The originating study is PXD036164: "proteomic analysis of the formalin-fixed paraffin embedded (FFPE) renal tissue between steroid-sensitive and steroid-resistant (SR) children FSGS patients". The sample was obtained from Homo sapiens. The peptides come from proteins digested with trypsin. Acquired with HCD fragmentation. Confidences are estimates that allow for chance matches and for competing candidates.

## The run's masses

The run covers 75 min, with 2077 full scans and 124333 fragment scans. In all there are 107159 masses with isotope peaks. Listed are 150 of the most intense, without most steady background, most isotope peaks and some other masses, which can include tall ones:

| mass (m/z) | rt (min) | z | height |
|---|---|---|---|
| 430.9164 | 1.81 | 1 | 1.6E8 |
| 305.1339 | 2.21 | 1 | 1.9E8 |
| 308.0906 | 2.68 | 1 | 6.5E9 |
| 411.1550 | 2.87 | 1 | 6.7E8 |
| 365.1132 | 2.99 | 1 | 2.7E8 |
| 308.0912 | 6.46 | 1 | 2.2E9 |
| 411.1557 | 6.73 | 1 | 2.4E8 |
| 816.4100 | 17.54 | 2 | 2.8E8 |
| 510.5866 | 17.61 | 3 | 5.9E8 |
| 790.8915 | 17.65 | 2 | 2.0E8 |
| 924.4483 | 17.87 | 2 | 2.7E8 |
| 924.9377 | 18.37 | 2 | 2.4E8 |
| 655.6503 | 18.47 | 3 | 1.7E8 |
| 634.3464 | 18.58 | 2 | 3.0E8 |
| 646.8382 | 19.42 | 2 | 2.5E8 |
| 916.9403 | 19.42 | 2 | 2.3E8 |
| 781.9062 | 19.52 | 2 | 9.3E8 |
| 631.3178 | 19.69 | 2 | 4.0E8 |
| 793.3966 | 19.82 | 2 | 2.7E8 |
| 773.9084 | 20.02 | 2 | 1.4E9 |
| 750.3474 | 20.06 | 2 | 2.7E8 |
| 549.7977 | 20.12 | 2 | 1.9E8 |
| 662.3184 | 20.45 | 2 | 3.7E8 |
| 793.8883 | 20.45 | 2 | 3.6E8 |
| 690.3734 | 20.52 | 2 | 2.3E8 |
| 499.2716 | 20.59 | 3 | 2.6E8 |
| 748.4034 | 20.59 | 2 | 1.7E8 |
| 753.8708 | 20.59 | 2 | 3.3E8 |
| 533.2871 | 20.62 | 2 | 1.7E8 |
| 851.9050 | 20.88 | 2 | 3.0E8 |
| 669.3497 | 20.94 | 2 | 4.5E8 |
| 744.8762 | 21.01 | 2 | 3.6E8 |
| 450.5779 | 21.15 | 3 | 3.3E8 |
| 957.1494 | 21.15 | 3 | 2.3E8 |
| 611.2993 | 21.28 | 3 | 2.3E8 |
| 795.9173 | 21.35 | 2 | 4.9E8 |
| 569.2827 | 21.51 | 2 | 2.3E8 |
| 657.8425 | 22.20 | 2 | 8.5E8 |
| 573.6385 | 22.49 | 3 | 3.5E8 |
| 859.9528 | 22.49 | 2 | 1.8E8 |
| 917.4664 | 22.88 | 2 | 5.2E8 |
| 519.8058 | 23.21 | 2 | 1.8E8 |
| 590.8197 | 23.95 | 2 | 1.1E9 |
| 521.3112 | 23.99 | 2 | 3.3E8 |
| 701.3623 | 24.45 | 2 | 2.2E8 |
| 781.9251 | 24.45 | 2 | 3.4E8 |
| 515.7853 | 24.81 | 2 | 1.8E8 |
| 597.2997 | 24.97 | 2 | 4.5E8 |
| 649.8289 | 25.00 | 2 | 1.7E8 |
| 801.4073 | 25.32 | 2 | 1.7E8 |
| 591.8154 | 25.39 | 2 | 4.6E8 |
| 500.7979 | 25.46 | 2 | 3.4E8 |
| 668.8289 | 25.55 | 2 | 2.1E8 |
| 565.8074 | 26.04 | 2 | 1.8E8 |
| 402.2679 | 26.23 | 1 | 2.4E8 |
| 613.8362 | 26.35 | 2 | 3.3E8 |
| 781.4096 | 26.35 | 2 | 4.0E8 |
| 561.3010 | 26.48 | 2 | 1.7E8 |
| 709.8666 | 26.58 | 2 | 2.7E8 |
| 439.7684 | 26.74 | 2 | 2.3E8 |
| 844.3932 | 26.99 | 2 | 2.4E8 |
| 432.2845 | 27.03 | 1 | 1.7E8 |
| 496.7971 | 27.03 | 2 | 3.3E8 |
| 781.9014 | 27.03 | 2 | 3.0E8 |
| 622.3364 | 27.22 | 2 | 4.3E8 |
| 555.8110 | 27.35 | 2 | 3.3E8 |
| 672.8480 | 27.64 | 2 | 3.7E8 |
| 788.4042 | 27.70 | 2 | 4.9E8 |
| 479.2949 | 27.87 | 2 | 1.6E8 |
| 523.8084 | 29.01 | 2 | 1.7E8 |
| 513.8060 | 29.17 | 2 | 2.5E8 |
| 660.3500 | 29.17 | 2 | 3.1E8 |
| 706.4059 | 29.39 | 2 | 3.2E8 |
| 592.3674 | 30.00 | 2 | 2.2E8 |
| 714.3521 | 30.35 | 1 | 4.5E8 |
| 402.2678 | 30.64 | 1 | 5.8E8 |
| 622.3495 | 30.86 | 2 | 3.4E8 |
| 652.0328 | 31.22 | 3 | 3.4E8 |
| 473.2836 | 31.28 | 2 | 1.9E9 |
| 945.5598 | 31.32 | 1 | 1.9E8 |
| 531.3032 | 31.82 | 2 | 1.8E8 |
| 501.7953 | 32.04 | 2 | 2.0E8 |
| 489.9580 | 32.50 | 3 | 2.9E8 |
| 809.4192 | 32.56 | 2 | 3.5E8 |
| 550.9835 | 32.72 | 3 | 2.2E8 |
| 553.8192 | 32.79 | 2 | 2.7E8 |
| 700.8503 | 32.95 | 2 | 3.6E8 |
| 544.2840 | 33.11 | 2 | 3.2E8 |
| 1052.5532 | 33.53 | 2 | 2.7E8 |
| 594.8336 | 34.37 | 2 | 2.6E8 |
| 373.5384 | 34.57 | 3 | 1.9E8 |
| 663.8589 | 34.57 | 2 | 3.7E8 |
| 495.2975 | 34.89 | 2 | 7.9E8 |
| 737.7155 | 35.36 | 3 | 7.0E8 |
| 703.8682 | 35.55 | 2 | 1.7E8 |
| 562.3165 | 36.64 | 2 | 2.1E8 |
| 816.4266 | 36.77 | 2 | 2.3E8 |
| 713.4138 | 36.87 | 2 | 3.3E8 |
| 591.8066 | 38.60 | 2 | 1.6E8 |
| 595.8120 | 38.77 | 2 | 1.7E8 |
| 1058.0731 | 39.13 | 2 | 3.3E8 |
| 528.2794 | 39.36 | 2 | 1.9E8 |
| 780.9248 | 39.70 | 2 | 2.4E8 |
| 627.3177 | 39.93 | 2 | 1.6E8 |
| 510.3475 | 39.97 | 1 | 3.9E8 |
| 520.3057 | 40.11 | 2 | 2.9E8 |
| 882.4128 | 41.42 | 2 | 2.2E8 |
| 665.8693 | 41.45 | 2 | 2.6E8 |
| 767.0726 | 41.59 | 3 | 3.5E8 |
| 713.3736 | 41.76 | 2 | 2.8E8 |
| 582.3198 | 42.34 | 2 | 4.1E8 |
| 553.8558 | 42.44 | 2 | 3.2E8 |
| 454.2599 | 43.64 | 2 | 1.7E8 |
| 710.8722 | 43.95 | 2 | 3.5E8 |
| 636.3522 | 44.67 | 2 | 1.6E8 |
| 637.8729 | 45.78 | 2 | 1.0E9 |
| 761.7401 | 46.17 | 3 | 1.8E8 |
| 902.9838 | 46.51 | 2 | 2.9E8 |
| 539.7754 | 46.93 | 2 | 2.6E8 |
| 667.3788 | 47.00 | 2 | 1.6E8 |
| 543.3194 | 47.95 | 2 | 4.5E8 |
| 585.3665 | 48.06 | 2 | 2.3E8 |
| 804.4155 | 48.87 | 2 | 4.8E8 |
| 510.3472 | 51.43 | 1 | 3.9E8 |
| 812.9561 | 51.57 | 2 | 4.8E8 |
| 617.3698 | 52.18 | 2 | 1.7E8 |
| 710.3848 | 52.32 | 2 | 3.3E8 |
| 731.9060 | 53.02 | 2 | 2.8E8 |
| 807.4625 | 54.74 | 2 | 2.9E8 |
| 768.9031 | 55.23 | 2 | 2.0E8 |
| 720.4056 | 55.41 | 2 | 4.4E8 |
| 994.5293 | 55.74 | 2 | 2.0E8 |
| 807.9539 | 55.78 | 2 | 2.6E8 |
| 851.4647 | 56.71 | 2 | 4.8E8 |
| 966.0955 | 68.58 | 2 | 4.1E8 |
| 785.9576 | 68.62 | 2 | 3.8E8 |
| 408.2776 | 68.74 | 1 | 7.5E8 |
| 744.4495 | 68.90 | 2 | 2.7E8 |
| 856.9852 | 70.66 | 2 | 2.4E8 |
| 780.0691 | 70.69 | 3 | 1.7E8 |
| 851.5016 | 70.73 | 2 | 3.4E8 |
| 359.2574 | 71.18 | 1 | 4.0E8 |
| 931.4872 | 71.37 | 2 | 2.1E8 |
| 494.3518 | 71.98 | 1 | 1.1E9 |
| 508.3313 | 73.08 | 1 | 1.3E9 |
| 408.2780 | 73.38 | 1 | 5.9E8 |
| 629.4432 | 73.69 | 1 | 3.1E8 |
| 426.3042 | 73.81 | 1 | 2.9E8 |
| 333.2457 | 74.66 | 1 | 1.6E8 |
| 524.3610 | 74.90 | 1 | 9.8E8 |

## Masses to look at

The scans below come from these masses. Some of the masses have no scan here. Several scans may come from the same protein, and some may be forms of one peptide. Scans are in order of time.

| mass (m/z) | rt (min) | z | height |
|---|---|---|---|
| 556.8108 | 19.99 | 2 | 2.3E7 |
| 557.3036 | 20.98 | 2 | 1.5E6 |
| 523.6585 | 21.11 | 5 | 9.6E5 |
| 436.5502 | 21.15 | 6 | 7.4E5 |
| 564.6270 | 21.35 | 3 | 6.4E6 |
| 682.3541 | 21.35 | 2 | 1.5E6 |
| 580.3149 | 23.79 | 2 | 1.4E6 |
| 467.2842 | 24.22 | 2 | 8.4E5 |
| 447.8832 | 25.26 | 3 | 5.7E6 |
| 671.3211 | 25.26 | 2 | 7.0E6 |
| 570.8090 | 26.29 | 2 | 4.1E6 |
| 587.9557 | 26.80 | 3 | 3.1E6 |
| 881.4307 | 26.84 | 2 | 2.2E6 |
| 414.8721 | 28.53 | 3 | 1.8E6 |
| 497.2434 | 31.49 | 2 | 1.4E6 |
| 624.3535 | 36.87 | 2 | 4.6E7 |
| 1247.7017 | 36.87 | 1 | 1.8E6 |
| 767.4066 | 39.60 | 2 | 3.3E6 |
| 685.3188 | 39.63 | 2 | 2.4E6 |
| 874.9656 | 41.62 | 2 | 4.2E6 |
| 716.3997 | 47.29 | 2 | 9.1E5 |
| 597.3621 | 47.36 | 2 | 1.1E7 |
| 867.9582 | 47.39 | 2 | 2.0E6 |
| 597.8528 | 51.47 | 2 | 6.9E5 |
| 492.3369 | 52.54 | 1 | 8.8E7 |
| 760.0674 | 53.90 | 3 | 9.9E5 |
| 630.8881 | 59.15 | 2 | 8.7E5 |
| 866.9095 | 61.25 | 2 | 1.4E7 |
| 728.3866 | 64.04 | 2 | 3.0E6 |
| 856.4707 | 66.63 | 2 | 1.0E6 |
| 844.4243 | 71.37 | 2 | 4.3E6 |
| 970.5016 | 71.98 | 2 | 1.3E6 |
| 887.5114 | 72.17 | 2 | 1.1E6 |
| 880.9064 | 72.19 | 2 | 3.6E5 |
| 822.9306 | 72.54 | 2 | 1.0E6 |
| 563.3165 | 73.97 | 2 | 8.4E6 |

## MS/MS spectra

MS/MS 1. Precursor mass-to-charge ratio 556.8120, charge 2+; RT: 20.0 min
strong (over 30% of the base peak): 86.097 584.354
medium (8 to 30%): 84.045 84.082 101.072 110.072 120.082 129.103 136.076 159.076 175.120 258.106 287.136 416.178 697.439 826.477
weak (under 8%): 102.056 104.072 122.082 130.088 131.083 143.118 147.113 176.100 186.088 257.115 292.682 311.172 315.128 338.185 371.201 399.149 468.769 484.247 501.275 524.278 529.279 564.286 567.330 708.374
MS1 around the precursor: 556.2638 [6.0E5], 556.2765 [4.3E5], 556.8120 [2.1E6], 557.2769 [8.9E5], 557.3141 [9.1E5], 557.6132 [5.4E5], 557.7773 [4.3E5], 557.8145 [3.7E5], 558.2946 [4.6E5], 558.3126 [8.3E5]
Fragment matches:
| m/z | ion |
|---|---|
| 584.354 | y5 |
| 86.097 | Imm-L/I |
| 101.072 | Imm-Q |
| 826.477 | y7 |
| 697.439 | y6 |
| 175.120 | y1 |
| 416.178 | b4 |
| 287.136 | b3 |
| 84.045 | Imm-E-H2O |
| 159.076 | b2 |
| 468.769 | y8-H2O^2 |
| 186.088 | GQ internal |
| 567.330 | y5-NH3 |
| 371.201 | y3-NH3 |
| 102.056 | Imm-E |
| 292.682 | y5^2 |
| 399.149 | b4-NH3 |
| 131.083 | a2 |
| 311.172 | PVN internal |
Best candidate: TGQEIPVNVR, near certain, 99%
Protein: Cytosolic non-specific dipeptidase (CNDP2, Q96KP4)

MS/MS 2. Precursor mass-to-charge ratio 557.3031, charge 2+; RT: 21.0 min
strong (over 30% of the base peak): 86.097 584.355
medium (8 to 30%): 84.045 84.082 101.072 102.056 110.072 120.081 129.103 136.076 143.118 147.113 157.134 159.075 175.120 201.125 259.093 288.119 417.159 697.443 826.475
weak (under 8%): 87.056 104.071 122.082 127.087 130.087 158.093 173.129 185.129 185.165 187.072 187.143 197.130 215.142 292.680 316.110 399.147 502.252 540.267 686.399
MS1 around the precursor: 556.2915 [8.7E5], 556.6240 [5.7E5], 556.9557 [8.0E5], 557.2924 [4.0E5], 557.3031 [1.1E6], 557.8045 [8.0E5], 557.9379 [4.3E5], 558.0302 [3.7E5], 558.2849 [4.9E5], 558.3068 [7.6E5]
Against scan 1, this peptide measures about 0.98 Da heavier. Recurring here: scan 1's b2, y1, y5, y5^2, y6 and y7. Moved by the same mass: scan 1's b3 to 288.119, b4 to 417.159.
Fragment matches:
| m/z | ion |
|---|---|
| 86.097 | Imm-L/I |
| 584.355 | y5 |
| 175.120 | y1 |
| 84.045 | Imm-E-H2O |
| 159.075 | b2 |
| 102.056 | Imm-E |
| 417.159 | b4 |
| 288.119 | b3 |
| 697.443 | y6 |
| 259.093 | Q(+0.98)E internal |
| 826.475 | y7 |
| 187.072 | GQ(+0.98) internal |
| 87.056 | Imm-N |
| 197.130 | PV internal |
| 399.147 | b4-H2O |
| 292.680 | y5^2 |
| 158.093 | y1-NH3 |
Best candidate: TGQ(+0.98)EIPVNVR, near certain, 99%
Protein: Cytosolic non-specific dipeptidase (CNDP2, Q96KP4)

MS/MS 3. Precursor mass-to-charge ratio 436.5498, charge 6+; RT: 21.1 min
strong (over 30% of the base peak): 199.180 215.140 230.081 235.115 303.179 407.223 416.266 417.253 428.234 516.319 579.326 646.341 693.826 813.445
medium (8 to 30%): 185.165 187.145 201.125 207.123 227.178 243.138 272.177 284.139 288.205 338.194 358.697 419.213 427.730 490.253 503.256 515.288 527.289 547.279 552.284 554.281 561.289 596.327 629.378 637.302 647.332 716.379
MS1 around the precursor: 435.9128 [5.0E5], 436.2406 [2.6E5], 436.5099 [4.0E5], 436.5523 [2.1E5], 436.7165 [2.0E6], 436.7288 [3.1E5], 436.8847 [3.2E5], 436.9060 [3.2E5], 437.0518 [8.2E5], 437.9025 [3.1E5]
Fragment matches:
| m/z | ion |
|---|---|
| 303.179 | y3 |
| 813.445 | y7 |
| 579.326 | y5 |
| 416.266 | y4 |
| 407.223 | y7^2 |
| 693.826 | y12^2 |
| 358.697 | y6^2 |
| 716.379 | y6 |
Best candidate: VYM(+15.99)GHGGKPWVSDFSHPHYLAGR, very likely, 90%
Protein: Cytosolic non-specific dipeptidase (CNDP2, Q96KP4)

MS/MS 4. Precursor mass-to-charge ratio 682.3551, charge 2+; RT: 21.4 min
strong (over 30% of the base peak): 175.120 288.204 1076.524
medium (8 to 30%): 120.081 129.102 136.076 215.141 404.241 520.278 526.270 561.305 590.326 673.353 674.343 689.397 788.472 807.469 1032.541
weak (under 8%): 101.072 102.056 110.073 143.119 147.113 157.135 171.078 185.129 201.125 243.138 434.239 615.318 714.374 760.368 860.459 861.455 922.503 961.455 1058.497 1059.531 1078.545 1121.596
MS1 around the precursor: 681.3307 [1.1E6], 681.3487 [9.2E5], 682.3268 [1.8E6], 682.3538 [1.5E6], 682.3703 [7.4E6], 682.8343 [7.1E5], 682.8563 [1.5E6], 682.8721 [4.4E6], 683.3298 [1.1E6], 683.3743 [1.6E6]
Fragment matches:
| m/z | ion |
|---|---|
| 175.120 | y1 |
| 673.353 | p-H2O^2 |
| 689.397 | y6 |
| 1032.541 | y9 |
| 590.326 | y5 |
| 788.472 | y7 |
| 157.135 | a2 |
| 434.239 | y4 |
| 185.129 | b2 |
| 102.056 | Imm-E |
Best candidate: ALM(+15.99)DEVVK(+27.99)ATSR, very likely, 90%
Protein: Phosphoglycerate kinase 1 (PGK1, P00558)

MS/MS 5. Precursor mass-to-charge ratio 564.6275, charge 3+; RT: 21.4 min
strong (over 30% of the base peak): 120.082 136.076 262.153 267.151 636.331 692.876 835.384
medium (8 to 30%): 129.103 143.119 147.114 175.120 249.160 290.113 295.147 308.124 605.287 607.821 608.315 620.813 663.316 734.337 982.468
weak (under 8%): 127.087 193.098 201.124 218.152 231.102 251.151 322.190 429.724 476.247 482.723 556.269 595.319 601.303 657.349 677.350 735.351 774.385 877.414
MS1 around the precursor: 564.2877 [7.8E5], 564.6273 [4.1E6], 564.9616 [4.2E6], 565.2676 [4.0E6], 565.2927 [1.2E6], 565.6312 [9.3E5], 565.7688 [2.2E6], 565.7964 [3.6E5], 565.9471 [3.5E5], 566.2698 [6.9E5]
Fragment matches:
| m/z | ion |
|---|---|
| 636.331 | y12^2 |
| 136.076 | Imm-Y |
| 692.876 | y13^2 |
| 262.153 | y2 |
| 290.113 | b3-H2O |
| 175.120 | y1 |
| 607.821 | y11^2 |
| 308.124 | b3 |
| 595.319 | y5 |
Best candidate: GSYLGGYSAGR(+28.03)GIYSR, long shot, 35%; anything else, likely, 65%
Protein: RNA-binding protein 47 (RBM47, A0AV96), if the peptide is right

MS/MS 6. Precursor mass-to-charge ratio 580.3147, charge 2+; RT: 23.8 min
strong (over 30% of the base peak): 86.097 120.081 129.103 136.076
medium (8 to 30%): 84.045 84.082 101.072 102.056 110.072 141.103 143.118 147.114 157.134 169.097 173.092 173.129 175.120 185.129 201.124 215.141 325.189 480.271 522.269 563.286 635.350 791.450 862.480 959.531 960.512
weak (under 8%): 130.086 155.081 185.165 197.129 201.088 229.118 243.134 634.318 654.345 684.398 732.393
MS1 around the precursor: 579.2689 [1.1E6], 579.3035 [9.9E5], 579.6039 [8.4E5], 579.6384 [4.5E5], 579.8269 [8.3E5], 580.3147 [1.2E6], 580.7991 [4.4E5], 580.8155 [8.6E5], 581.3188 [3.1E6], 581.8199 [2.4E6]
Fragment matches:
| m/z | ion |
|---|---|
| 86.097 | Imm-L/I |
| 120.081 | Imm-F |
| 175.120 | y1 |
| 480.271 | y8^2 |
| 215.141 | IE-CO internal |
| 173.092 | a2 |
| 959.531 | y8 |
| 102.056 | Imm-E |
| 84.045 | Imm-E-H2O |
| 791.450 | y6 |
| 862.480 | y7 |
| 635.350 | y5 |
| 522.269 | y4 |
| 169.097 | PA internal |
| 141.103 | PA-CO internal |
| 325.189 | PAK(+27.99) internal |
| 201.088 | b2 |
| 243.134 | IE internal |
Best candidate: AEPAK(+27.99)IEAFR, very likely, 90%
Protein: Phosphoglycerate kinase 1 (PGK1, P00558)

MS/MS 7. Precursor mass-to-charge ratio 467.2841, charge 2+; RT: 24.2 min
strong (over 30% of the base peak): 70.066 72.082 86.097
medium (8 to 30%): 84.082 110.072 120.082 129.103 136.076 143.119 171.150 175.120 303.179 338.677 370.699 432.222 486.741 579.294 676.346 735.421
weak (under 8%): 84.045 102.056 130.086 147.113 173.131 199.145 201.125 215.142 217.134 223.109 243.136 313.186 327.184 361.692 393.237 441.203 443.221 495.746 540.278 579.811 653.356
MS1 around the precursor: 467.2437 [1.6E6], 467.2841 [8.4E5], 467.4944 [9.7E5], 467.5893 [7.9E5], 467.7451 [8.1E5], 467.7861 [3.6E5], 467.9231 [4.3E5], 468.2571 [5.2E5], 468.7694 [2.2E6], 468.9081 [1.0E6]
Fragment matches: nothing assigned
Best candidate: not identified

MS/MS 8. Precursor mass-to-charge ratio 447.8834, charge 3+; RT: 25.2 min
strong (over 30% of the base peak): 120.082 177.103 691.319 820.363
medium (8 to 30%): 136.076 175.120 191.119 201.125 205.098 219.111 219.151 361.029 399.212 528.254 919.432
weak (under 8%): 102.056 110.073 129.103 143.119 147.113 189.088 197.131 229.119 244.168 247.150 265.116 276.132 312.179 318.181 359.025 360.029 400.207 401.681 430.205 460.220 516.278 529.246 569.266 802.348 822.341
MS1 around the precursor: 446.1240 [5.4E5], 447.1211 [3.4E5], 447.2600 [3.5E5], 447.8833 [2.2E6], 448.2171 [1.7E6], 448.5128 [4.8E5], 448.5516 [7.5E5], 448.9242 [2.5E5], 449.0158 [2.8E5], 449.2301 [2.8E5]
Fragment matches:
| m/z | ion |
|---|---|
| 120.082 | Imm-F |
| 177.103 | a2 |
| 820.363 | y6 |
| 691.319 | y5 |
| 191.119 | FA-CO internal |
| 205.098 | b2 |
| 219.111 | FA internal |
| 175.120 | y1 |
| 919.432 | y7 |
| 399.212 | y3 |
| 528.254 | y4 |
| 136.076 | Imm-Y |
| 201.125 | VE-CO internal |
| 229.119 | VE internal |
| 401.681 | y6-H2O^2 |
| 802.348 | y6-H2O |
| 460.220 | y7^2 |
| 102.056 | Imm-E |
| 276.132 | b3 |
| 110.073 | Imm-H |
| 318.181 | AFV internal |
| 312.179 | y2 |
Best candidate: GFAFVEYESHR, near certain, 99%
Protein: RNA-binding protein 47 (RBM47, A0AV96) (or a close relative)

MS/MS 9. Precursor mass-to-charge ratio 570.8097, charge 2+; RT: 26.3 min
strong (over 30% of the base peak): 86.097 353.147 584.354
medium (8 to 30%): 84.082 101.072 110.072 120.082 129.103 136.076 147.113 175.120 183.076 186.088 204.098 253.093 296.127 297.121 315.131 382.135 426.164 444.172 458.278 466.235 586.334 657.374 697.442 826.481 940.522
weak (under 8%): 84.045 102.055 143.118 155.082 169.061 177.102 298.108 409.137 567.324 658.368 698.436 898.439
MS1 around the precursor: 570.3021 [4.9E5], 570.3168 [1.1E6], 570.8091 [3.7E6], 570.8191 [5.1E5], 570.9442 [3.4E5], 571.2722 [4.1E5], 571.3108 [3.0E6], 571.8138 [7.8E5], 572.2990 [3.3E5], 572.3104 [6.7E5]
Fragment matches:
| m/z | ion |
|---|---|
| 584.354 | y5 |
| 86.097 | Imm-L/I |
| 175.120 | y1 |
| 315.131 | b3 |
| 297.121 | b3-H2O |
| 697.442 | y6 |
| 444.172 | b4 |
| 826.481 | y7 |
| 186.088 | GQ internal |
| 426.164 | b4-H2O |
| 101.072 | Imm-Q |
| 102.055 | a1 |
| 84.045 | Imm-E-H2O |
| 169.061 | b2-H2O |
| 298.108 | b3-NH3 |
| 567.324 | y5-NH3 |
Best candidate: (+27.99)-TGQEIPVNVR, long shot, 35%; anything else, likely, 65%
Protein: Cytosolic non-specific dipeptidase (CNDP2, Q96KP4), if the peptide is right

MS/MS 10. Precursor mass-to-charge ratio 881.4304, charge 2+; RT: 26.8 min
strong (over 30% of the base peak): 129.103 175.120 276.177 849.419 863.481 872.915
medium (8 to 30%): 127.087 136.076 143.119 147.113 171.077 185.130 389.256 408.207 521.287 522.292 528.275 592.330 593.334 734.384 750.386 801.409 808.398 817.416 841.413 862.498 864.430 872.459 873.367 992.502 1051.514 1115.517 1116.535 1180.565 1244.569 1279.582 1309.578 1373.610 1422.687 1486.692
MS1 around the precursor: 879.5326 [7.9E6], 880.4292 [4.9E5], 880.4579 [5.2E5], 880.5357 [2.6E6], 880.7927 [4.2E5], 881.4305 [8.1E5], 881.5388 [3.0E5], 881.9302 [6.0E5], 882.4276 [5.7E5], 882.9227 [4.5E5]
Fragment matches:
| m/z | ion |
|---|---|
| 175.120 | y1 |
| 872.915 | p-NH3^2 |
| 276.177 | b2 |
| 1422.687 | y12-CH4SO |
| 1486.692 | y12 |
| 136.076 | Imm-Y |
| 1373.610 | y11 |
| 1115.517 | y9 |
| 1244.569 | y10 |
| 389.256 | b3 |
| 1051.514 | y9-CH4SO |
| 750.386 | y6 |
| 1180.565 | y10-CH4SO |
| 734.384 | b6 |
Best candidate: FKLEESYDM(+15.99)ESVLR, near certain, 99%
Protein: Serpin B6 (SERPINB6, P35237)

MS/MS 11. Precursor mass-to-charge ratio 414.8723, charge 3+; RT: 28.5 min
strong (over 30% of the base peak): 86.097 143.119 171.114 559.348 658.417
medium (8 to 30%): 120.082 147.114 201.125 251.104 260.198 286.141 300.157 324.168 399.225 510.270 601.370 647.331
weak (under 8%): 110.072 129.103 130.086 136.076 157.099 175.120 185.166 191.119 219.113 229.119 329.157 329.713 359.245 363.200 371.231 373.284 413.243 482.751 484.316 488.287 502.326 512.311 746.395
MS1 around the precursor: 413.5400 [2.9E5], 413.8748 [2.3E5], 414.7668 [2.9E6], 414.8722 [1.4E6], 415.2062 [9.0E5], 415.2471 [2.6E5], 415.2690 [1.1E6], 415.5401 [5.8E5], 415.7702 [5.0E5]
Fragment matches:
| m/z | ion |
|---|---|
| 251.104 | a2 |
| 324.168 | y5^2 |
| 120.082 | Imm-F |
| 510.270 | y4 |
| 647.331 | y5 |
| 136.076 | Imm-Y |
| 110.072 | Imm-H |
| 175.120 | y1 |
| 363.200 | y3 |
| 482.751 | y8^2 |
| 746.395 | y6 |
Best candidate: DYAFVHFTSR, near certain, 99%
Protein: RNA-binding protein 47 (RBM47, A0AV96)
Probably mixed in: GLVGEIIK [z=2] - y1 147.114, b2 171.114, y2 260.198, y3 373.284, y4 502.326, y5 559.348, y6 658.417

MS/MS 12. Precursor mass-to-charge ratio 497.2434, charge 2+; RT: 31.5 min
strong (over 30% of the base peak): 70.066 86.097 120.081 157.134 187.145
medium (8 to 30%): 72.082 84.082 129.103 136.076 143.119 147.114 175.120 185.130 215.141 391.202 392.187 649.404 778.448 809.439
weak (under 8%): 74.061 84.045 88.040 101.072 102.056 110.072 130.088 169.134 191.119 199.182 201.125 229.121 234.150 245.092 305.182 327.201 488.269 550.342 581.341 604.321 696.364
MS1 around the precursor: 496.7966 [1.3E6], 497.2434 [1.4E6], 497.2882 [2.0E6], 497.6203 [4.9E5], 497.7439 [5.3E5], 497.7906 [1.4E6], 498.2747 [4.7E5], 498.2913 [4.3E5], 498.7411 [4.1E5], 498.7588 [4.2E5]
Fragment matches:
| m/z | ion |
|---|---|
| 120.081 | Imm-F |
| 70.066 | Imm-P |
| 72.082 | Imm-V |
| 391.202 | y3 |
| 129.103 | y1-H2O |
| 84.082 | Imm-K-NH3 |
| 147.114 | y1 |
| 88.040 | Imm-D |
| 130.088 | y1-NH3 |
| 604.321 | y5 |
| 327.201 | y3-CH4SO |
Best candidate: (+27.99)-VDFNVPM(+15.99)K, long shot, 30%; (+27.99)-VDFNVP(+15.99)MK, long shot, 10%; anything else, toss-up, 60%
The peaks do not settle the modification site.
Protein: Phosphoglycerate kinase 1 (PGK1, P00558) (or a close relative), if the peptide is right

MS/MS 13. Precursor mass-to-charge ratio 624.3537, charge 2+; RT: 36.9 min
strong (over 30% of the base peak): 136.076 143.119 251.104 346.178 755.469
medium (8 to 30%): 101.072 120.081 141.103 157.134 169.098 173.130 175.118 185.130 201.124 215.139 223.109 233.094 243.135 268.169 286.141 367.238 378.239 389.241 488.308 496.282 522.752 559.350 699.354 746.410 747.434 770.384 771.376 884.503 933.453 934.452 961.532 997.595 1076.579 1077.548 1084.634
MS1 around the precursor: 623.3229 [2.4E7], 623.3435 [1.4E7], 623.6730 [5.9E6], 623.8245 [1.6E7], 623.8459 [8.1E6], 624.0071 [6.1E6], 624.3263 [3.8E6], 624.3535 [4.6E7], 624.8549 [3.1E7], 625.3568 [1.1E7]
Fragment matches:
| m/z | ion |
|---|---|
| 755.469 | y7 |
| 136.076 | Imm-Y |
| 346.178 | b3-H2O |
| 251.104 | b2 |
| 223.109 | a2 |
| 559.350 | y5 |
| 378.239 | y7^2 |
| 496.282 | PVAVE internal |
| 884.503 | y8 |
| 243.135 | LE internal |
| 233.094 | b2-H2O |
| 268.169 | PVA internal |
| 997.595 | y9 |
| 215.139 | LE-CO internal |
| 389.241 | y3 |
| 367.238 | PVAV internal |
| 1084.634 | y10 |
| 201.124 | SL internal |
| 173.130 | SL-CO internal |
| 488.308 | y4 |
Best candidate: YSLEPVAVELK, near certain, 99%
Protein: Phosphoglycerate kinase 1 (PGK1, P00558)

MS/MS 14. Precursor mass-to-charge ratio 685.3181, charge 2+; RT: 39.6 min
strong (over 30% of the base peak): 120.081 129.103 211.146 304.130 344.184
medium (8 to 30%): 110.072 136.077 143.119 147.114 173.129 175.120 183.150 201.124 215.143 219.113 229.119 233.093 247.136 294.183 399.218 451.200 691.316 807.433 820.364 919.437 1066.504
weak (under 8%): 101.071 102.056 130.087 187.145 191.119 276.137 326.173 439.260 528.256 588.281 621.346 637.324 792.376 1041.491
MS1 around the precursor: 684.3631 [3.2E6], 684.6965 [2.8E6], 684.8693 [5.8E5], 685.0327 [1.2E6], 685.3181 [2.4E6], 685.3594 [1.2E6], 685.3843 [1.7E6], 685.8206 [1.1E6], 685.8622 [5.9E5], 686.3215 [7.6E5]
Relative to scan 8, this peptide measures about 27.99 Da heavier. Recurring here: scan 8's y1, y3, y4, y5, y6 and y7. Moved by the same mass: scan 8's b2 to 233.093, b3 to 304.130.
Fragment matches:
| m/z | ion |
|---|---|
| 304.130 | b3 |
| 120.081 | Imm-F |
| 820.364 | y6 |
| 919.437 | y7 |
| 233.093 | b2 |
| 175.120 | y1 |
| 136.077 | Imm-Y |
| 691.316 | y5 |
| 451.200 | b4 |
| 1066.504 | y8 |
| 229.119 | VE internal |
| 219.113 | FA internal |
| 201.124 | VE-CO internal |
| 399.218 | y3 |
| 110.072 | Imm-H |
| 102.056 | Imm-E |
| 528.256 | y4 |
| 191.119 | FA-CO internal |
| 276.137 | a3 |
Best candidate: (+27.99)-GFAFVEYESHR, very likely, 85%; anything else, long shot, 15%
Protein: RNA-binding protein 47 (RBM47, A0AV96) (or a close relative)

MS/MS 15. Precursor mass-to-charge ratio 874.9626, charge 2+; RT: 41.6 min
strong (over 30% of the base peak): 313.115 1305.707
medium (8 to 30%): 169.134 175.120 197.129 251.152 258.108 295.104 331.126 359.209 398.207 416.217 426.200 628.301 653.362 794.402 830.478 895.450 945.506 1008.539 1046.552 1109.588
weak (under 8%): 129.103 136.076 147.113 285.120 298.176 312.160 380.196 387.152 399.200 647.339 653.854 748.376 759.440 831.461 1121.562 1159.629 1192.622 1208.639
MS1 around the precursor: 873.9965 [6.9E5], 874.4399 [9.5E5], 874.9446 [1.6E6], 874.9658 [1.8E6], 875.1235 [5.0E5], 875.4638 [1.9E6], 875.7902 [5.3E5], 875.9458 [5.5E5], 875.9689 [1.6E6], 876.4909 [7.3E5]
Fragment matches:
| m/z | ion |
|---|---|
| 1305.707 | y12 |
| 313.115 | b4-H2O |
| 1109.588 | y10 |
| 895.450 | y8 |
| 331.126 | b4 |
| 169.134 | PV-CO internal |
| 426.200 | b5-H2O |
| 197.129 | PV internal |
| 1008.539 | y9 |
| 794.402 | y7 |
| 653.362 | y12^2 |
| 647.339 | y6 |
| 129.103 | y1-H2O |
| 298.176 | SIP internal |
| 147.113 | y1 |
Best candidate: EGGSIPVTLTFQE(+14.02)ATGK, likely, 80%; anything else, long shot, 20%
Protein: Cytosolic non-specific dipeptidase (CNDP2, Q96KP4), if the peptide is right

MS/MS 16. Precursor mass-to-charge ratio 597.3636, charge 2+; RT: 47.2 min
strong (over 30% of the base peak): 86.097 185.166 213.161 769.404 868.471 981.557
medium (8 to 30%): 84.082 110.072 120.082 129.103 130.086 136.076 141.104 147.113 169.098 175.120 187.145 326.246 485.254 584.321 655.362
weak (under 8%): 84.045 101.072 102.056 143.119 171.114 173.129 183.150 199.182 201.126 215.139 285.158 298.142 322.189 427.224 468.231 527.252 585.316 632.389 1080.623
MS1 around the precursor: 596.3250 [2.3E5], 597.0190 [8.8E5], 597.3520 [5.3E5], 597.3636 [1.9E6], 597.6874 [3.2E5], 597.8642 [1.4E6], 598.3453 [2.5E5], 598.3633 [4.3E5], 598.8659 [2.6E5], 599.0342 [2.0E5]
Fragment matches:
| m/z | ion |
|---|---|
| 86.097 | Imm-L/I |
| 185.166 | a2 |
| 213.161 | b2 |
| 769.404 | y6 |
| 981.557 | y8 |
| 868.471 | y7 |
| 175.120 | y1 |
| 120.082 | Imm-F |
| 326.246 | b3 |
| 136.076 | Imm-Y |
| 655.362 | y5 |
| 584.321 | y4 |
| 485.254 | y3 |
| 143.119 | AV-CO internal |
| 285.158 | VNA internal |
| 1080.623 | y9 |
| 322.189 | y2 |
| 171.114 | AV internal |
| 468.231 | y3-NH3 |
Best candidate: LVLVNAVYFR, near certain, 99%
Protein: Serpin B6 (SERPINB6, P35237)

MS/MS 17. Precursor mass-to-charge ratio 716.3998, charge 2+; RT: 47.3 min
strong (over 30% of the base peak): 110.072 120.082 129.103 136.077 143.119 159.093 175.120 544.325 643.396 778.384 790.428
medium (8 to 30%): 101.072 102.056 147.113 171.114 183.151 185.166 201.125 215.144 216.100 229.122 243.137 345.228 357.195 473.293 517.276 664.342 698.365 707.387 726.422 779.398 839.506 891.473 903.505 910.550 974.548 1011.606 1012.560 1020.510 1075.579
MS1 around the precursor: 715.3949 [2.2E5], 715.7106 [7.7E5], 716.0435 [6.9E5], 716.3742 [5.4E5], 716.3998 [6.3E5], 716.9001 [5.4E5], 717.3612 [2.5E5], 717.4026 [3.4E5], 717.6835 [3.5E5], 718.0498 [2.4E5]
Fragment matches:
| m/z | ion |
|---|---|
| 159.093 | Imm-W |
| 175.120 | y1 |
| 544.325 | y5 |
| 143.119 | a2 |
| 790.428 | y7 |
| 643.396 | y6 |
| 910.550 | y9-CH4SO |
| 974.548 | y9 |
| 903.505 | y8 |
| 1011.606 | y10-CH4SO |
| 473.293 | y4 |
| 1075.579 | y10 |
| 707.387 | p-H2O^2 |
| 171.114 | b2 |
| 357.195 | b3 |
Best candidate: LGWTALM(+15.99)VAAINR, near certain, 99%
Protein: Mitochondrial disaggregase (CLPB, Q9H078)

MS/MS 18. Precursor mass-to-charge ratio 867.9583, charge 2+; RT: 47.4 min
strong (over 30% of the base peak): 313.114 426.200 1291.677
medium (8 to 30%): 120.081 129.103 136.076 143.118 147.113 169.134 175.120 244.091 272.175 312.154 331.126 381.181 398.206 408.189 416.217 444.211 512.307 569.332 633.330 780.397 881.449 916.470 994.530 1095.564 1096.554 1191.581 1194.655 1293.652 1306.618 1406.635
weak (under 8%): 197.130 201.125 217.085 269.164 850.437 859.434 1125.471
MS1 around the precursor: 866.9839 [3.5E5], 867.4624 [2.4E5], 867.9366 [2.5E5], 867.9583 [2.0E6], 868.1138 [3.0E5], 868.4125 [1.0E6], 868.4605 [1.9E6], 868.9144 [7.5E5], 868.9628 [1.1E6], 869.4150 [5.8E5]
Fragment matches:
| m/z | ion |
|---|---|
| 1291.677 | y12 |
| 313.114 | b4-H2O |
| 426.200 | b5-H2O |
| 1095.564 | y10 |
| 416.217 | a5 |
| 331.126 | b4 |
| 120.081 | Imm-F |
| 244.091 | b3 |
| 881.449 | y8 |
| 1194.655 | y11 |
| 129.103 | y1-H2O |
| 444.211 | b5 |
| 780.397 | y7 |
| 169.134 | PV-CO internal |
| 633.330 | y6 |
| 994.530 | y9 |
| 147.113 | y1 |
| 512.307 | PVTLT internal |
| 197.130 | PV internal |
| 859.434 | p-NH3^2 |
| 201.125 | SI internal |
Best candidate: EGGSIPVTLTFQEATGK, near certain, 99%
Protein: Cytosolic non-specific dipeptidase (CNDP2, Q96KP4)

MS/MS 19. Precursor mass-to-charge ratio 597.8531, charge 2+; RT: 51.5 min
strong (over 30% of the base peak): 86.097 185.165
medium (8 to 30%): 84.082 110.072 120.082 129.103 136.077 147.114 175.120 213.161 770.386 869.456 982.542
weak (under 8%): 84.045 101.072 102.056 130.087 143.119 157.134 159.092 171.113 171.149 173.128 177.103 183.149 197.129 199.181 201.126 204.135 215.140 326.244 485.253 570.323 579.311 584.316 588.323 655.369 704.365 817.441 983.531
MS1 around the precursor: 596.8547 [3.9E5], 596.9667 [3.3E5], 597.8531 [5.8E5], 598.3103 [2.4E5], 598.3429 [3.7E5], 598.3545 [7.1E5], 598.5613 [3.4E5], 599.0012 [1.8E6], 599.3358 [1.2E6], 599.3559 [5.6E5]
Relative to scan 16, the neutral mass is about 0.98 Da heavier. The peaks in common include that scan's b2, b3, y1, y3 and y4. Moved by the same mass: that scan's y6 to 770.386, y7 to 869.456, y8 to 982.542.
Fragment matches:
| m/z | ion |
|---|---|
| 86.097 | Imm-L/I |
| 185.165 | a2 |
| 120.082 | Imm-F |
| 175.120 | y1 |
| 213.161 | b2 |
| 136.077 | Imm-Y |
| 982.542 | y8 |
| 770.386 | y6 |
| 869.456 | y7 |
| 143.119 | AV-CO internal |
| 326.244 | b3 |
| 584.316 | y4 |
| 171.113 | AV internal |
| 485.253 | y3 |
Best candidate: LVLVN(+0.98)AVYFR, near certain, 99%
Protein: Serpin B6 (SERPINB6, P35237)

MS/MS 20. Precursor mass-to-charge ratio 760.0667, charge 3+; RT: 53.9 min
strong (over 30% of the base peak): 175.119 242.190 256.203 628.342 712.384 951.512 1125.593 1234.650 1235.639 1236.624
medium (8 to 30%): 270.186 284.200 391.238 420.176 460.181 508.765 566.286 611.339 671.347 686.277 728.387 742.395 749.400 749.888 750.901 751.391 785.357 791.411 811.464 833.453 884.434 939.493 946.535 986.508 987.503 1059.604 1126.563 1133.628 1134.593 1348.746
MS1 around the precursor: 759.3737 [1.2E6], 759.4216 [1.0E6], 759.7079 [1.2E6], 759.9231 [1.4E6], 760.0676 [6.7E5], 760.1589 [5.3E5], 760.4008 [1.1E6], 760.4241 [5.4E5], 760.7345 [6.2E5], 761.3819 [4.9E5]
Fragment matches:
| m/z | ion |
|---|---|
| 242.190 | a2 |
| 1125.593 | y10 |
| 712.384 | y6 |
| 811.464 | y7 |
| 611.339 | y5 |
| 270.186 | b2 |
Best candidate: (+57.02)-LVPNM(+15.99)TPEVVGEQVTSYLTK, long shot, 20%; (+57.02)-LVP(+15.99)NMTPEVVGEQVTSYLTK, long shot, 10%; (+57.02)-LVPNMTP(+15.99)EVVGEQVTSYLTK, long shot, 10%; anything else, toss-up, 60%
The peaks do not settle the modification site.
Protein: Cytosolic non-specific dipeptidase (CNDP2, Q96KP4), if the peptide is right

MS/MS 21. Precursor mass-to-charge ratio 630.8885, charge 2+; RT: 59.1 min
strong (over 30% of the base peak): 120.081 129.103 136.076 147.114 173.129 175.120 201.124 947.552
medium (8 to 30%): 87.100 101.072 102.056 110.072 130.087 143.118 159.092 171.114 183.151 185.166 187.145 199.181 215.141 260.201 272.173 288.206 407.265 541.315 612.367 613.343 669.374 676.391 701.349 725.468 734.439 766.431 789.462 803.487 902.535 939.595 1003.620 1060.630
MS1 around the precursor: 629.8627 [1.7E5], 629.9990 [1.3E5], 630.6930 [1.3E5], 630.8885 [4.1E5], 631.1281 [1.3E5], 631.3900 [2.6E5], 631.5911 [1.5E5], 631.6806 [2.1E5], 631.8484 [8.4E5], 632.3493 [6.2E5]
Fragment matches:
| m/z | ion |
|---|---|
| 120.081 | Imm-F |
| 173.129 | a2 |
| 201.124 | b2 |
| 947.552 | y8 |
| 129.103 | y1-H2O |
| 147.114 | y1 |
| 143.118 | LG-CO internal |
| 1060.630 | y9 |
| 407.265 | y3 |
| 130.087 | y1-NH3 |
| 171.114 | LG internal |
| 734.439 | y6 |
| 260.201 | y2 |
Best candidate: SLLGK(+27.99)DVLFLK, very likely, 90%
Protein: Phosphoglycerate kinase 1 (PGK1, P00558) (or a close relative)

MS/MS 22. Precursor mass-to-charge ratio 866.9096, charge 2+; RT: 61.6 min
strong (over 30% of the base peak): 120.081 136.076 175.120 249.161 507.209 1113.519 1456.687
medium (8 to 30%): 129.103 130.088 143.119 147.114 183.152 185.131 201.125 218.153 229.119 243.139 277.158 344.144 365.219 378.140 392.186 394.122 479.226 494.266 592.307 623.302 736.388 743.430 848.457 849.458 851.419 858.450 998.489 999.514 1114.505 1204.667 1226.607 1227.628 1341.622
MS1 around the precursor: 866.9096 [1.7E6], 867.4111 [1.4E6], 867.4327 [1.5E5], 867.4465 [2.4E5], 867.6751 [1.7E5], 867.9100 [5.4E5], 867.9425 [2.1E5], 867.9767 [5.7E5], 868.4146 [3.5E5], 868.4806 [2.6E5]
Fragment matches:
| m/z | ion |
|---|---|
| 136.076 | Imm-Y |
| 249.161 | a2 |
| 1113.519 | y9 |
| 120.081 | Imm-F |
| 507.209 | b4 |
| 277.158 | b2 |
| 129.103 | y1-H2O |
| 998.489 | y8 |
| 623.302 | y5 |
| 851.419 | y7 |
| 736.388 | y6 |
| 147.114 | y1 |
| 365.219 | y3 |
| 201.125 | y2-NH3 |
| 1341.622 | y11 |
| 494.266 | y4 |
| 392.186 | b3 |
| 1226.607 | y10 |
| 229.119 | DI internal |
| 218.153 | y2 |
| 130.088 | y1-NH3 |
Best candidate: LYDDIDFDIEEFAK, near certain, 99%
Protein: Cytosolic non-specific dipeptidase (CNDP2, Q96KP4)

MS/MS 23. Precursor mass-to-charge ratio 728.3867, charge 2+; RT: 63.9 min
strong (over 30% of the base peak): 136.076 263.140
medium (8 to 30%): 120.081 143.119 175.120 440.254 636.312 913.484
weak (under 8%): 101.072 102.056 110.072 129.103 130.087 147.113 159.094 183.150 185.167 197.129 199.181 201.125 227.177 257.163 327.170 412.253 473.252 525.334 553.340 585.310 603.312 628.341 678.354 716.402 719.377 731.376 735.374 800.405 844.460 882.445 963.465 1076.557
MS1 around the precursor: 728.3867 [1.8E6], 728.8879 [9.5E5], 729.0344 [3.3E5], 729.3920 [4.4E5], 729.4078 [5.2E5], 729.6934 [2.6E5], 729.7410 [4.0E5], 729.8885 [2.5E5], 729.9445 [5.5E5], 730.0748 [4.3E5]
Fragment matches:
| m/z | ion |
|---|---|
| 263.140 | y2 |
| 136.076 | Imm-Y |
| 120.081 | Imm-F |
| 913.484 | b10-H2O |
| 440.254 | b5 |
| 844.460 | b9 |
| 553.340 | b6 |
| 327.170 | PTAG internal |
| 716.402 | b7 |
| 183.150 | a2 |
| 197.129 | VP internal |
| 719.377 | p-H2O^2 |
Best candidate: IPTAGIYGASYVPF, very likely, 85%; anything else, long shot, 15%
Protein: RNA-binding protein 47 (RBM47, A0AV96)

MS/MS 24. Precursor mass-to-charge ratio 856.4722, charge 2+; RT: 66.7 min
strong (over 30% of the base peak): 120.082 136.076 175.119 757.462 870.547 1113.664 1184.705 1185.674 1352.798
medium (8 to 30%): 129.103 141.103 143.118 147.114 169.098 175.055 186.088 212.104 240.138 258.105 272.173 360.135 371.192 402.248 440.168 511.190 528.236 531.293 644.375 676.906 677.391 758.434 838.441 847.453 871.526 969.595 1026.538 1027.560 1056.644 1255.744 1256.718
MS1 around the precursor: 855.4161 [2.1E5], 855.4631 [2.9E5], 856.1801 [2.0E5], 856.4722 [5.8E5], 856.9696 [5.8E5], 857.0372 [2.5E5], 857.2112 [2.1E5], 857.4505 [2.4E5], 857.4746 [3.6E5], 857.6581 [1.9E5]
Fragment matches:
| m/z | ion |
|---|---|
| 1113.664 | y10 |
| 1352.798 | y13 |
| 1184.705 | y11 |
| 175.119 | y1 |
| 870.547 | y7 |
| 757.462 | y6 |
| 644.375 | y5 |
| 1255.744 | y12 |
| 1056.644 | y9 |
| 360.135 | b4 |
| 531.293 | y4 |
| 169.098 | PA internal |
| 676.906 | y13^2 |
| 240.138 | PAA internal |
| 212.104 | NP internal |
| 440.168 | b5-NH3 |
| 186.088 | AN internal |
| 847.453 | p-H2O^2 |
| 175.055 | b2 |
| 141.103 | PA-CO internal |
| 402.248 | y3 |
Best candidate: ACANPAAGSVILLENLR, near certain, 99%
Protein: Phosphoglycerate kinase 1 (PGK1, P00558)

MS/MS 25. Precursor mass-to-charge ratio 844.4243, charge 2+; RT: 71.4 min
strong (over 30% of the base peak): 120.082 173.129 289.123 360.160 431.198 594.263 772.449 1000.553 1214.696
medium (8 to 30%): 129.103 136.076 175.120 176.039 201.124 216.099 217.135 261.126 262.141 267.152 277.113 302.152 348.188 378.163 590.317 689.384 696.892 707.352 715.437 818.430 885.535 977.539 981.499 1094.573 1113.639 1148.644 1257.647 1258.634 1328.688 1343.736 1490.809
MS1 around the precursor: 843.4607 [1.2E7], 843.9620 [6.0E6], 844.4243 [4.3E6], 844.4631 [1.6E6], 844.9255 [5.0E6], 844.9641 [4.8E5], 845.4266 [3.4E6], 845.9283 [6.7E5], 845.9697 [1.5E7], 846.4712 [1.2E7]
Fragment matches:
| m/z | ion |
|---|---|
| 360.160 | b3 |
| 431.198 | b4 |
| 289.123 | b2 |
| 594.263 | b5 |
| 981.499 | y8 |
| 261.126 | a2 |
| 590.317 | y5 |
| 262.141 | y2 |
| 1257.647 | y10 |
| 1094.573 | y9 |
| 707.352 | b6 |
| 818.430 | y7 |
| 1328.688 | y11 |
| 136.076 | Imm-Y |
| 689.384 | y6 |
| 176.039 | b1 |
| 216.099 | SQ internal |
Best candidate: (+27.99)-M(+15.99)LAAYLYEVSQLKD, very likely, 90%
Protein: Cytosolic non-specific dipeptidase (CNDP2, Q96KP4)

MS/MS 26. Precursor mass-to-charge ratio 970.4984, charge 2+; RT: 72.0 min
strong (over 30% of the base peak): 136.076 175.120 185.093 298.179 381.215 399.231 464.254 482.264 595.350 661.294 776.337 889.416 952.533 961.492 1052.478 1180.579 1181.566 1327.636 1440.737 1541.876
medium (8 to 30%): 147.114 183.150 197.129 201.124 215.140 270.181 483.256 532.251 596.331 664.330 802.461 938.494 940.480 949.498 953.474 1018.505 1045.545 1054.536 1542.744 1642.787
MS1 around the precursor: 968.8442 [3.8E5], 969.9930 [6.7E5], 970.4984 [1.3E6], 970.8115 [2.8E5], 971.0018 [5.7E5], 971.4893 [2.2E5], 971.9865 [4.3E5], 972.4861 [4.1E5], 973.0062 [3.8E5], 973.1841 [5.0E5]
Fragment matches:
| m/z | ion |
|---|---|
| 1052.478 | y8 |
| 1327.636 | y10 |
| 482.264 | b5-H2O |
| 175.120 | y1 |
| 298.179 | b3 |
| 1180.579 | y9 |
| 661.294 | y5 |
| 595.350 | b6-H2O |
| 889.416 | y7 |
| 961.492 | p-H2O^2 |
| 136.076 | Imm-Y |
| 381.215 | b4-H2O |
| 185.093 | b2 |
| 1440.737 | y11 |
| 399.231 | b4 |
| 776.337 | y6 |
| 1642.787 | y13 |
| 532.251 | y4 |
| 215.140 | LT internal |
| 197.129 | LT-H2O internal |
| 664.330 | y10^2 |
| 270.181 | a3 |
Best candidate: (+42.01)-AALTTLFKYIDENQDR, near certain, 99%
Protein: Cytosolic non-specific dipeptidase (CNDP2, Q96KP4)

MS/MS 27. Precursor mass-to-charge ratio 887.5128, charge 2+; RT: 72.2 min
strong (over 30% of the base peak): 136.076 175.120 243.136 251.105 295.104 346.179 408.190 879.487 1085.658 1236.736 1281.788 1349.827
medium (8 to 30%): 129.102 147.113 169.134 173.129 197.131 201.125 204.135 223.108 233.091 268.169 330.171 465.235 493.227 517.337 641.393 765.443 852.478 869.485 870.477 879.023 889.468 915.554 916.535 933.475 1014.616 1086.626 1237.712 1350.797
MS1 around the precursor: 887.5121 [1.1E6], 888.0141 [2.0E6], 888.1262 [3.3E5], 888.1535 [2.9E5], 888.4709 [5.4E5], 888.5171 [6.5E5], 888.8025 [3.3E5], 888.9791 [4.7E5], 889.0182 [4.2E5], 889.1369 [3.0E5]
Compared with scan 13, the neutral mass is about 526.32 Da heavier. The peaks in common include scan 13's b2. Shifted by that mass, divided by the ion's charge: scan 13's y3 to 915.554 (y8 here), y4 to 1014.616 (y9 here), y5 to 1085.658 (y10 here), y7 to 1281.788 (y12 here), y7^2 to 641.393 (y12^2 here).
Fragment matches:
| m/z | ion |
|---|---|
| 1281.788 | y12 |
| 346.179 | b3-H2O |
| 1085.658 | y10 |
| 136.076 | Imm-Y |
| 251.105 | b2 |
| 243.136 | LE internal |
| 915.554 | y8 |
| 169.134 | PV-CO internal |
| 1014.616 | y9 |
| 641.393 | y12^2 |
| 201.125 | SL internal |
| 197.131 | PV internal |
| 233.091 | b2-H2O |
| 129.102 | y1-H2O |
| 493.227 | b4 |
| 465.235 | a4 |
| 223.108 | a2 |
| 517.337 | y5 |
| 147.113 | y1 |
| 204.135 | y2 |
| 173.129 | SL-CO internal |
Best candidate: YSLEPVAVELK(+27.99)SLLGK, very likely, 85%; anything else, long shot, 15%
Protein: Phosphoglycerate kinase 1 (PGK1, P00558)

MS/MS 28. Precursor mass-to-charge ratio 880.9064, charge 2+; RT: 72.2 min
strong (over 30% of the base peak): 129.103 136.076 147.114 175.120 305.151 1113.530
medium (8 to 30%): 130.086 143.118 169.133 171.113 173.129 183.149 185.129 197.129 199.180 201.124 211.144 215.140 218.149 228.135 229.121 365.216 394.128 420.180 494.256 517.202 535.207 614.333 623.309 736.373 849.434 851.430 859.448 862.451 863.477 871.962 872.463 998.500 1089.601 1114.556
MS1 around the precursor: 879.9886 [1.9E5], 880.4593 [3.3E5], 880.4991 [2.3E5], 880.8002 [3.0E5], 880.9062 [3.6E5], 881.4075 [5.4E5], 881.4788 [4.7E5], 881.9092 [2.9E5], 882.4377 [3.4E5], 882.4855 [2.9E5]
Relative to scan 22, the neutral mass is about 27.99 Da heavier. Recurring here: that scan's y2, y3, y4, y5, y6, y7, y8 and y9. Shifted by that mass: that scan's b2 to 305.151, b3 to 420.180, b4 to 535.207.
Fragment matches:
| m/z | ion |
|---|---|
| 136.076 | Imm-Y |
| 305.151 | b2 |
| 1113.530 | y9 |
| 129.103 | y1-H2O |
| 147.114 | y1 |
| 201.124 | y2-NH3 |
| 229.121 | DI internal |
| 517.202 | b4-H2O |
| 623.309 | y5 |
| 998.500 | y8 |
| 736.373 | y6 |
| 851.430 | y7 |
| 535.207 | b4 |
| 394.128 | YDD internal |
| 365.216 | y3 |
| 420.180 | b3 |
| 218.149 | y2 |
| 494.256 | y4 |
| 130.086 | y1-NH3 |
Best candidate: (+27.99)-LYDDIDFDIEEFAK, very likely, 85%; anything else, long shot, 15%
Protein: Cytosolic non-specific dipeptidase (CNDP2, Q96KP4)

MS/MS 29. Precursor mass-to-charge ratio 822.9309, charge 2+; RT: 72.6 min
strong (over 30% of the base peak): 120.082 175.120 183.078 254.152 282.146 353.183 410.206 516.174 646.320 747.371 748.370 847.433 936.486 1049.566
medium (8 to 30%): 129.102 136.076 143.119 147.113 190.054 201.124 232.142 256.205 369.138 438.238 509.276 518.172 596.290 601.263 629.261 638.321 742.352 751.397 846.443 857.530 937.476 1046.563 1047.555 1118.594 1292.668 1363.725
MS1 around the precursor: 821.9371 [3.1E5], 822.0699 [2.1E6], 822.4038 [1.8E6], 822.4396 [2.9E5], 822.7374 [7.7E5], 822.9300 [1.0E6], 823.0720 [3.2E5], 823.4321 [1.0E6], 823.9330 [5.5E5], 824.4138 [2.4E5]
Fragment matches:
| m/z | ion |
|---|---|
| 282.146 | b3 |
| 410.206 | b5 |
| 254.152 | a3 |
| 353.183 | b4 |
| 183.078 | b2 |
| 1049.566 | y9 |
| 936.486 | y8 |
| 509.276 | y4 |
| 1292.668 | y11 |
| 136.076 | Imm-Y |
| 147.113 | y1 |
| 596.290 | b6 |
| 638.321 | y5 |
| 438.238 | y3 |
| 129.102 | y1-H2O |
| 751.397 | y6 |
| 1363.725 | y12 |
Best candidate: (+27.99)-GPVAGWINALEAYQK, very likely, 90%
Protein: Cytosolic non-specific dipeptidase (CNDP2, Q96KP4)

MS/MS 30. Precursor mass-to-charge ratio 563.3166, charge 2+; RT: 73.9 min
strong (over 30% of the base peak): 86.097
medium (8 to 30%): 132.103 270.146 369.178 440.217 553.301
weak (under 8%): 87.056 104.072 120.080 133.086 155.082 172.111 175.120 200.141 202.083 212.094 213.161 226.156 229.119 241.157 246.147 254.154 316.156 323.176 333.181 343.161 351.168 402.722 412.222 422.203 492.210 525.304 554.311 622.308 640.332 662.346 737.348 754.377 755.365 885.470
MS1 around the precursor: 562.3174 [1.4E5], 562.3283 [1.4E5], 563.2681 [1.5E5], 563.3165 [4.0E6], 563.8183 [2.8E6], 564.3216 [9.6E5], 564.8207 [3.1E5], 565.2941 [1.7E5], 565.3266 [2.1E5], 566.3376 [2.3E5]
Fragment matches:
| m/z | ion |
|---|---|
| 86.097 | Imm-L/I |
| 369.178 | PGVD internal |
| 440.217 | PGVDA internal |
| 553.301 | PGVDAL internal |
| 132.103 | y1 |
| 202.083 | SN internal |
| 87.056 | Imm-N |
| 254.154 | PGV internal |
| 885.470 | y9 |
| 246.147 | y2 |
| 155.082 | PG internal |
| 241.157 | b2 |
| 229.119 | y2-NH3 |
| 213.161 | a2 |
| 333.181 | y3 |
| 554.311 | p-H2O^2 |
| 316.156 | y3-NH3 |
| 662.346 | b7-H2O |
| 343.161 | GVDA internal |
Best candidate: (+27.99)-VLPGVDALSNI, toss-up, 40%; anything else, toss-up, 60%
Protein: Phosphoglycerate kinase 1 (PGK1, P00558), if the peptide is right

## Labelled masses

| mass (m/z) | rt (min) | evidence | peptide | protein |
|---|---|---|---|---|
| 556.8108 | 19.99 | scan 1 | TGQEIPVNVR | CNDP2 |
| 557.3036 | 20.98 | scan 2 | TGQ(+0.98)EIPVNVR | CNDP2 |
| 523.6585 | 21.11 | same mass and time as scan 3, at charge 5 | VYM(+15.99)GHGGKPWVSDFSHPHYLAGR | CNDP2 |
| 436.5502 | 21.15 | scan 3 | VYM(+15.99)GHGGKPWVSDFSHPHYLAGR | CNDP2 |
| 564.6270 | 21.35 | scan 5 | GSYLGGYSAGR(+28.03)GIYSR (only a guess) | RBM47, if the peptide is right |
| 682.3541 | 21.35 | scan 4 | ALM(+15.99)DEVVK(+27.99)ATSR | PGK1 |
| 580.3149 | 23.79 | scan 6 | AEPAK(+27.99)IEAFR | PGK1 |
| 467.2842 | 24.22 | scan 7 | no label | - |
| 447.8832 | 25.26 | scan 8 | GFAFVEYESHR | RBM47 (or a close relative) |
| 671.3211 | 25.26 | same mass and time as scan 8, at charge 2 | GFAFVEYESHR | RBM47 (or a close relative) |
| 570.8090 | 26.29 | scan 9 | (+27.99)-TGQEIPVNVR (only a guess) | CNDP2, if the peptide is right |
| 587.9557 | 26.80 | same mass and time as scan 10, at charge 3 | FKLEESYDM(+15.99)ESVLR | SERPINB6 |
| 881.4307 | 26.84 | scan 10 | FKLEESYDM(+15.99)ESVLR | SERPINB6 |
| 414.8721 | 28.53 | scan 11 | DYAFVHFTSR | RBM47 |
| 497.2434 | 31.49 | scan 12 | (+27.99)-VDFNVPM(+15.99)K (only a guess) | PGK1 (or a close relative), if the peptide is right |
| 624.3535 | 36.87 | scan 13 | YSLEPVAVELK | PGK1 |
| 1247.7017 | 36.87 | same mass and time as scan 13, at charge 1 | YSLEPVAVELK | PGK1 |
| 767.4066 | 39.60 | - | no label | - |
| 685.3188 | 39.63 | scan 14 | (+27.99)-GFAFVEYESHR | RBM47 (or a close relative) |
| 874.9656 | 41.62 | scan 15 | EGGSIPVTLTFQE(+14.02)ATGK (uncertain) | CNDP2, if the peptide is right |
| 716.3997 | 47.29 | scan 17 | LGWTALM(+15.99)VAAINR | CLPB |
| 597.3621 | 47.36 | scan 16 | LVLVNAVYFR | SERPINB6 |
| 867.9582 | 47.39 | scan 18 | EGGSIPVTLTFQEATGK | CNDP2 |
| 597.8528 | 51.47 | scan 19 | LVLVN(+0.98)AVYFR | SERPINB6 |
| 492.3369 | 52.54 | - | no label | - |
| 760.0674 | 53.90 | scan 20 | (+57.02)-LVPNM(+15.99)TPEVVGEQVTSYLTK (only a guess) | CNDP2, if the peptide is right |
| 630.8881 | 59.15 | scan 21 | SLLGK(+27.99)DVLFLK | PGK1 (or a close relative) |
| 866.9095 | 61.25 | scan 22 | LYDDIDFDIEEFAK | CNDP2 |
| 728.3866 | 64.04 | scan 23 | IPTAGIYGASYVPF | RBM47 |
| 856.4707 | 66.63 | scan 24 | ACANPAAGSVILLENLR | PGK1 |
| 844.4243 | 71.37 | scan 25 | (+27.99)-M(+15.99)LAAYLYEVSQLKD | CNDP2 |
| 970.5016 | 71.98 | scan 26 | (+42.01)-AALTTLFKYIDENQDR | CNDP2 |
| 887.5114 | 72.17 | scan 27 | YSLEPVAVELK(+27.99)SLLGK | PGK1 |
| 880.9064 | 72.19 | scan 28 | (+27.99)-LYDDIDFDIEEFAK | CNDP2 |
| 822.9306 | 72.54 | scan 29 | (+27.99)-GPVAGWINALEAYQK | CNDP2 |
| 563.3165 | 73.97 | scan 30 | (+27.99)-VLPGVDALSNI (only a guess) | PGK1, if the peptide is right |

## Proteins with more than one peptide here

- Scans 1, 2, 3, 18, 22, 25, 26, 28 and 29: 7 peptides of Cytosolic non-specific dipeptidase (CNDP2, Q96KP4). These scans cover residues 2-17, 135-159, 276-289, 376-398, 414-430 and 462-475 of its 475 residues. Scans 9, 15 and 20 may belong here too.
- Scans 4, 6, 13, 21, 24 and 27: 6 peptides of Phosphoglycerate kinase 1 (PGK1, P00558). These scans cover residues 76-97, 107-123, 142-151 and 354-365 of its 417 residues. 1 of the peptides could also come from a close relative. Scans 12 and 30 may belong here too.
- Scans 8, 11, 14 and 23: 3 peptides of RNA-binding protein 47 (RBM47, A0AV96). These scans cover residues 195-205, 282-291 and 531-544 of its 593 residues. 1 of the peptides could also come from a close relative. Scan 5 may belong here too.
- Scans 10, 16 and 19: 2 peptides of Serpin B6 (SERPINB6, P35237). These scans cover residues 161-170 and 274-287 of its 376 residues.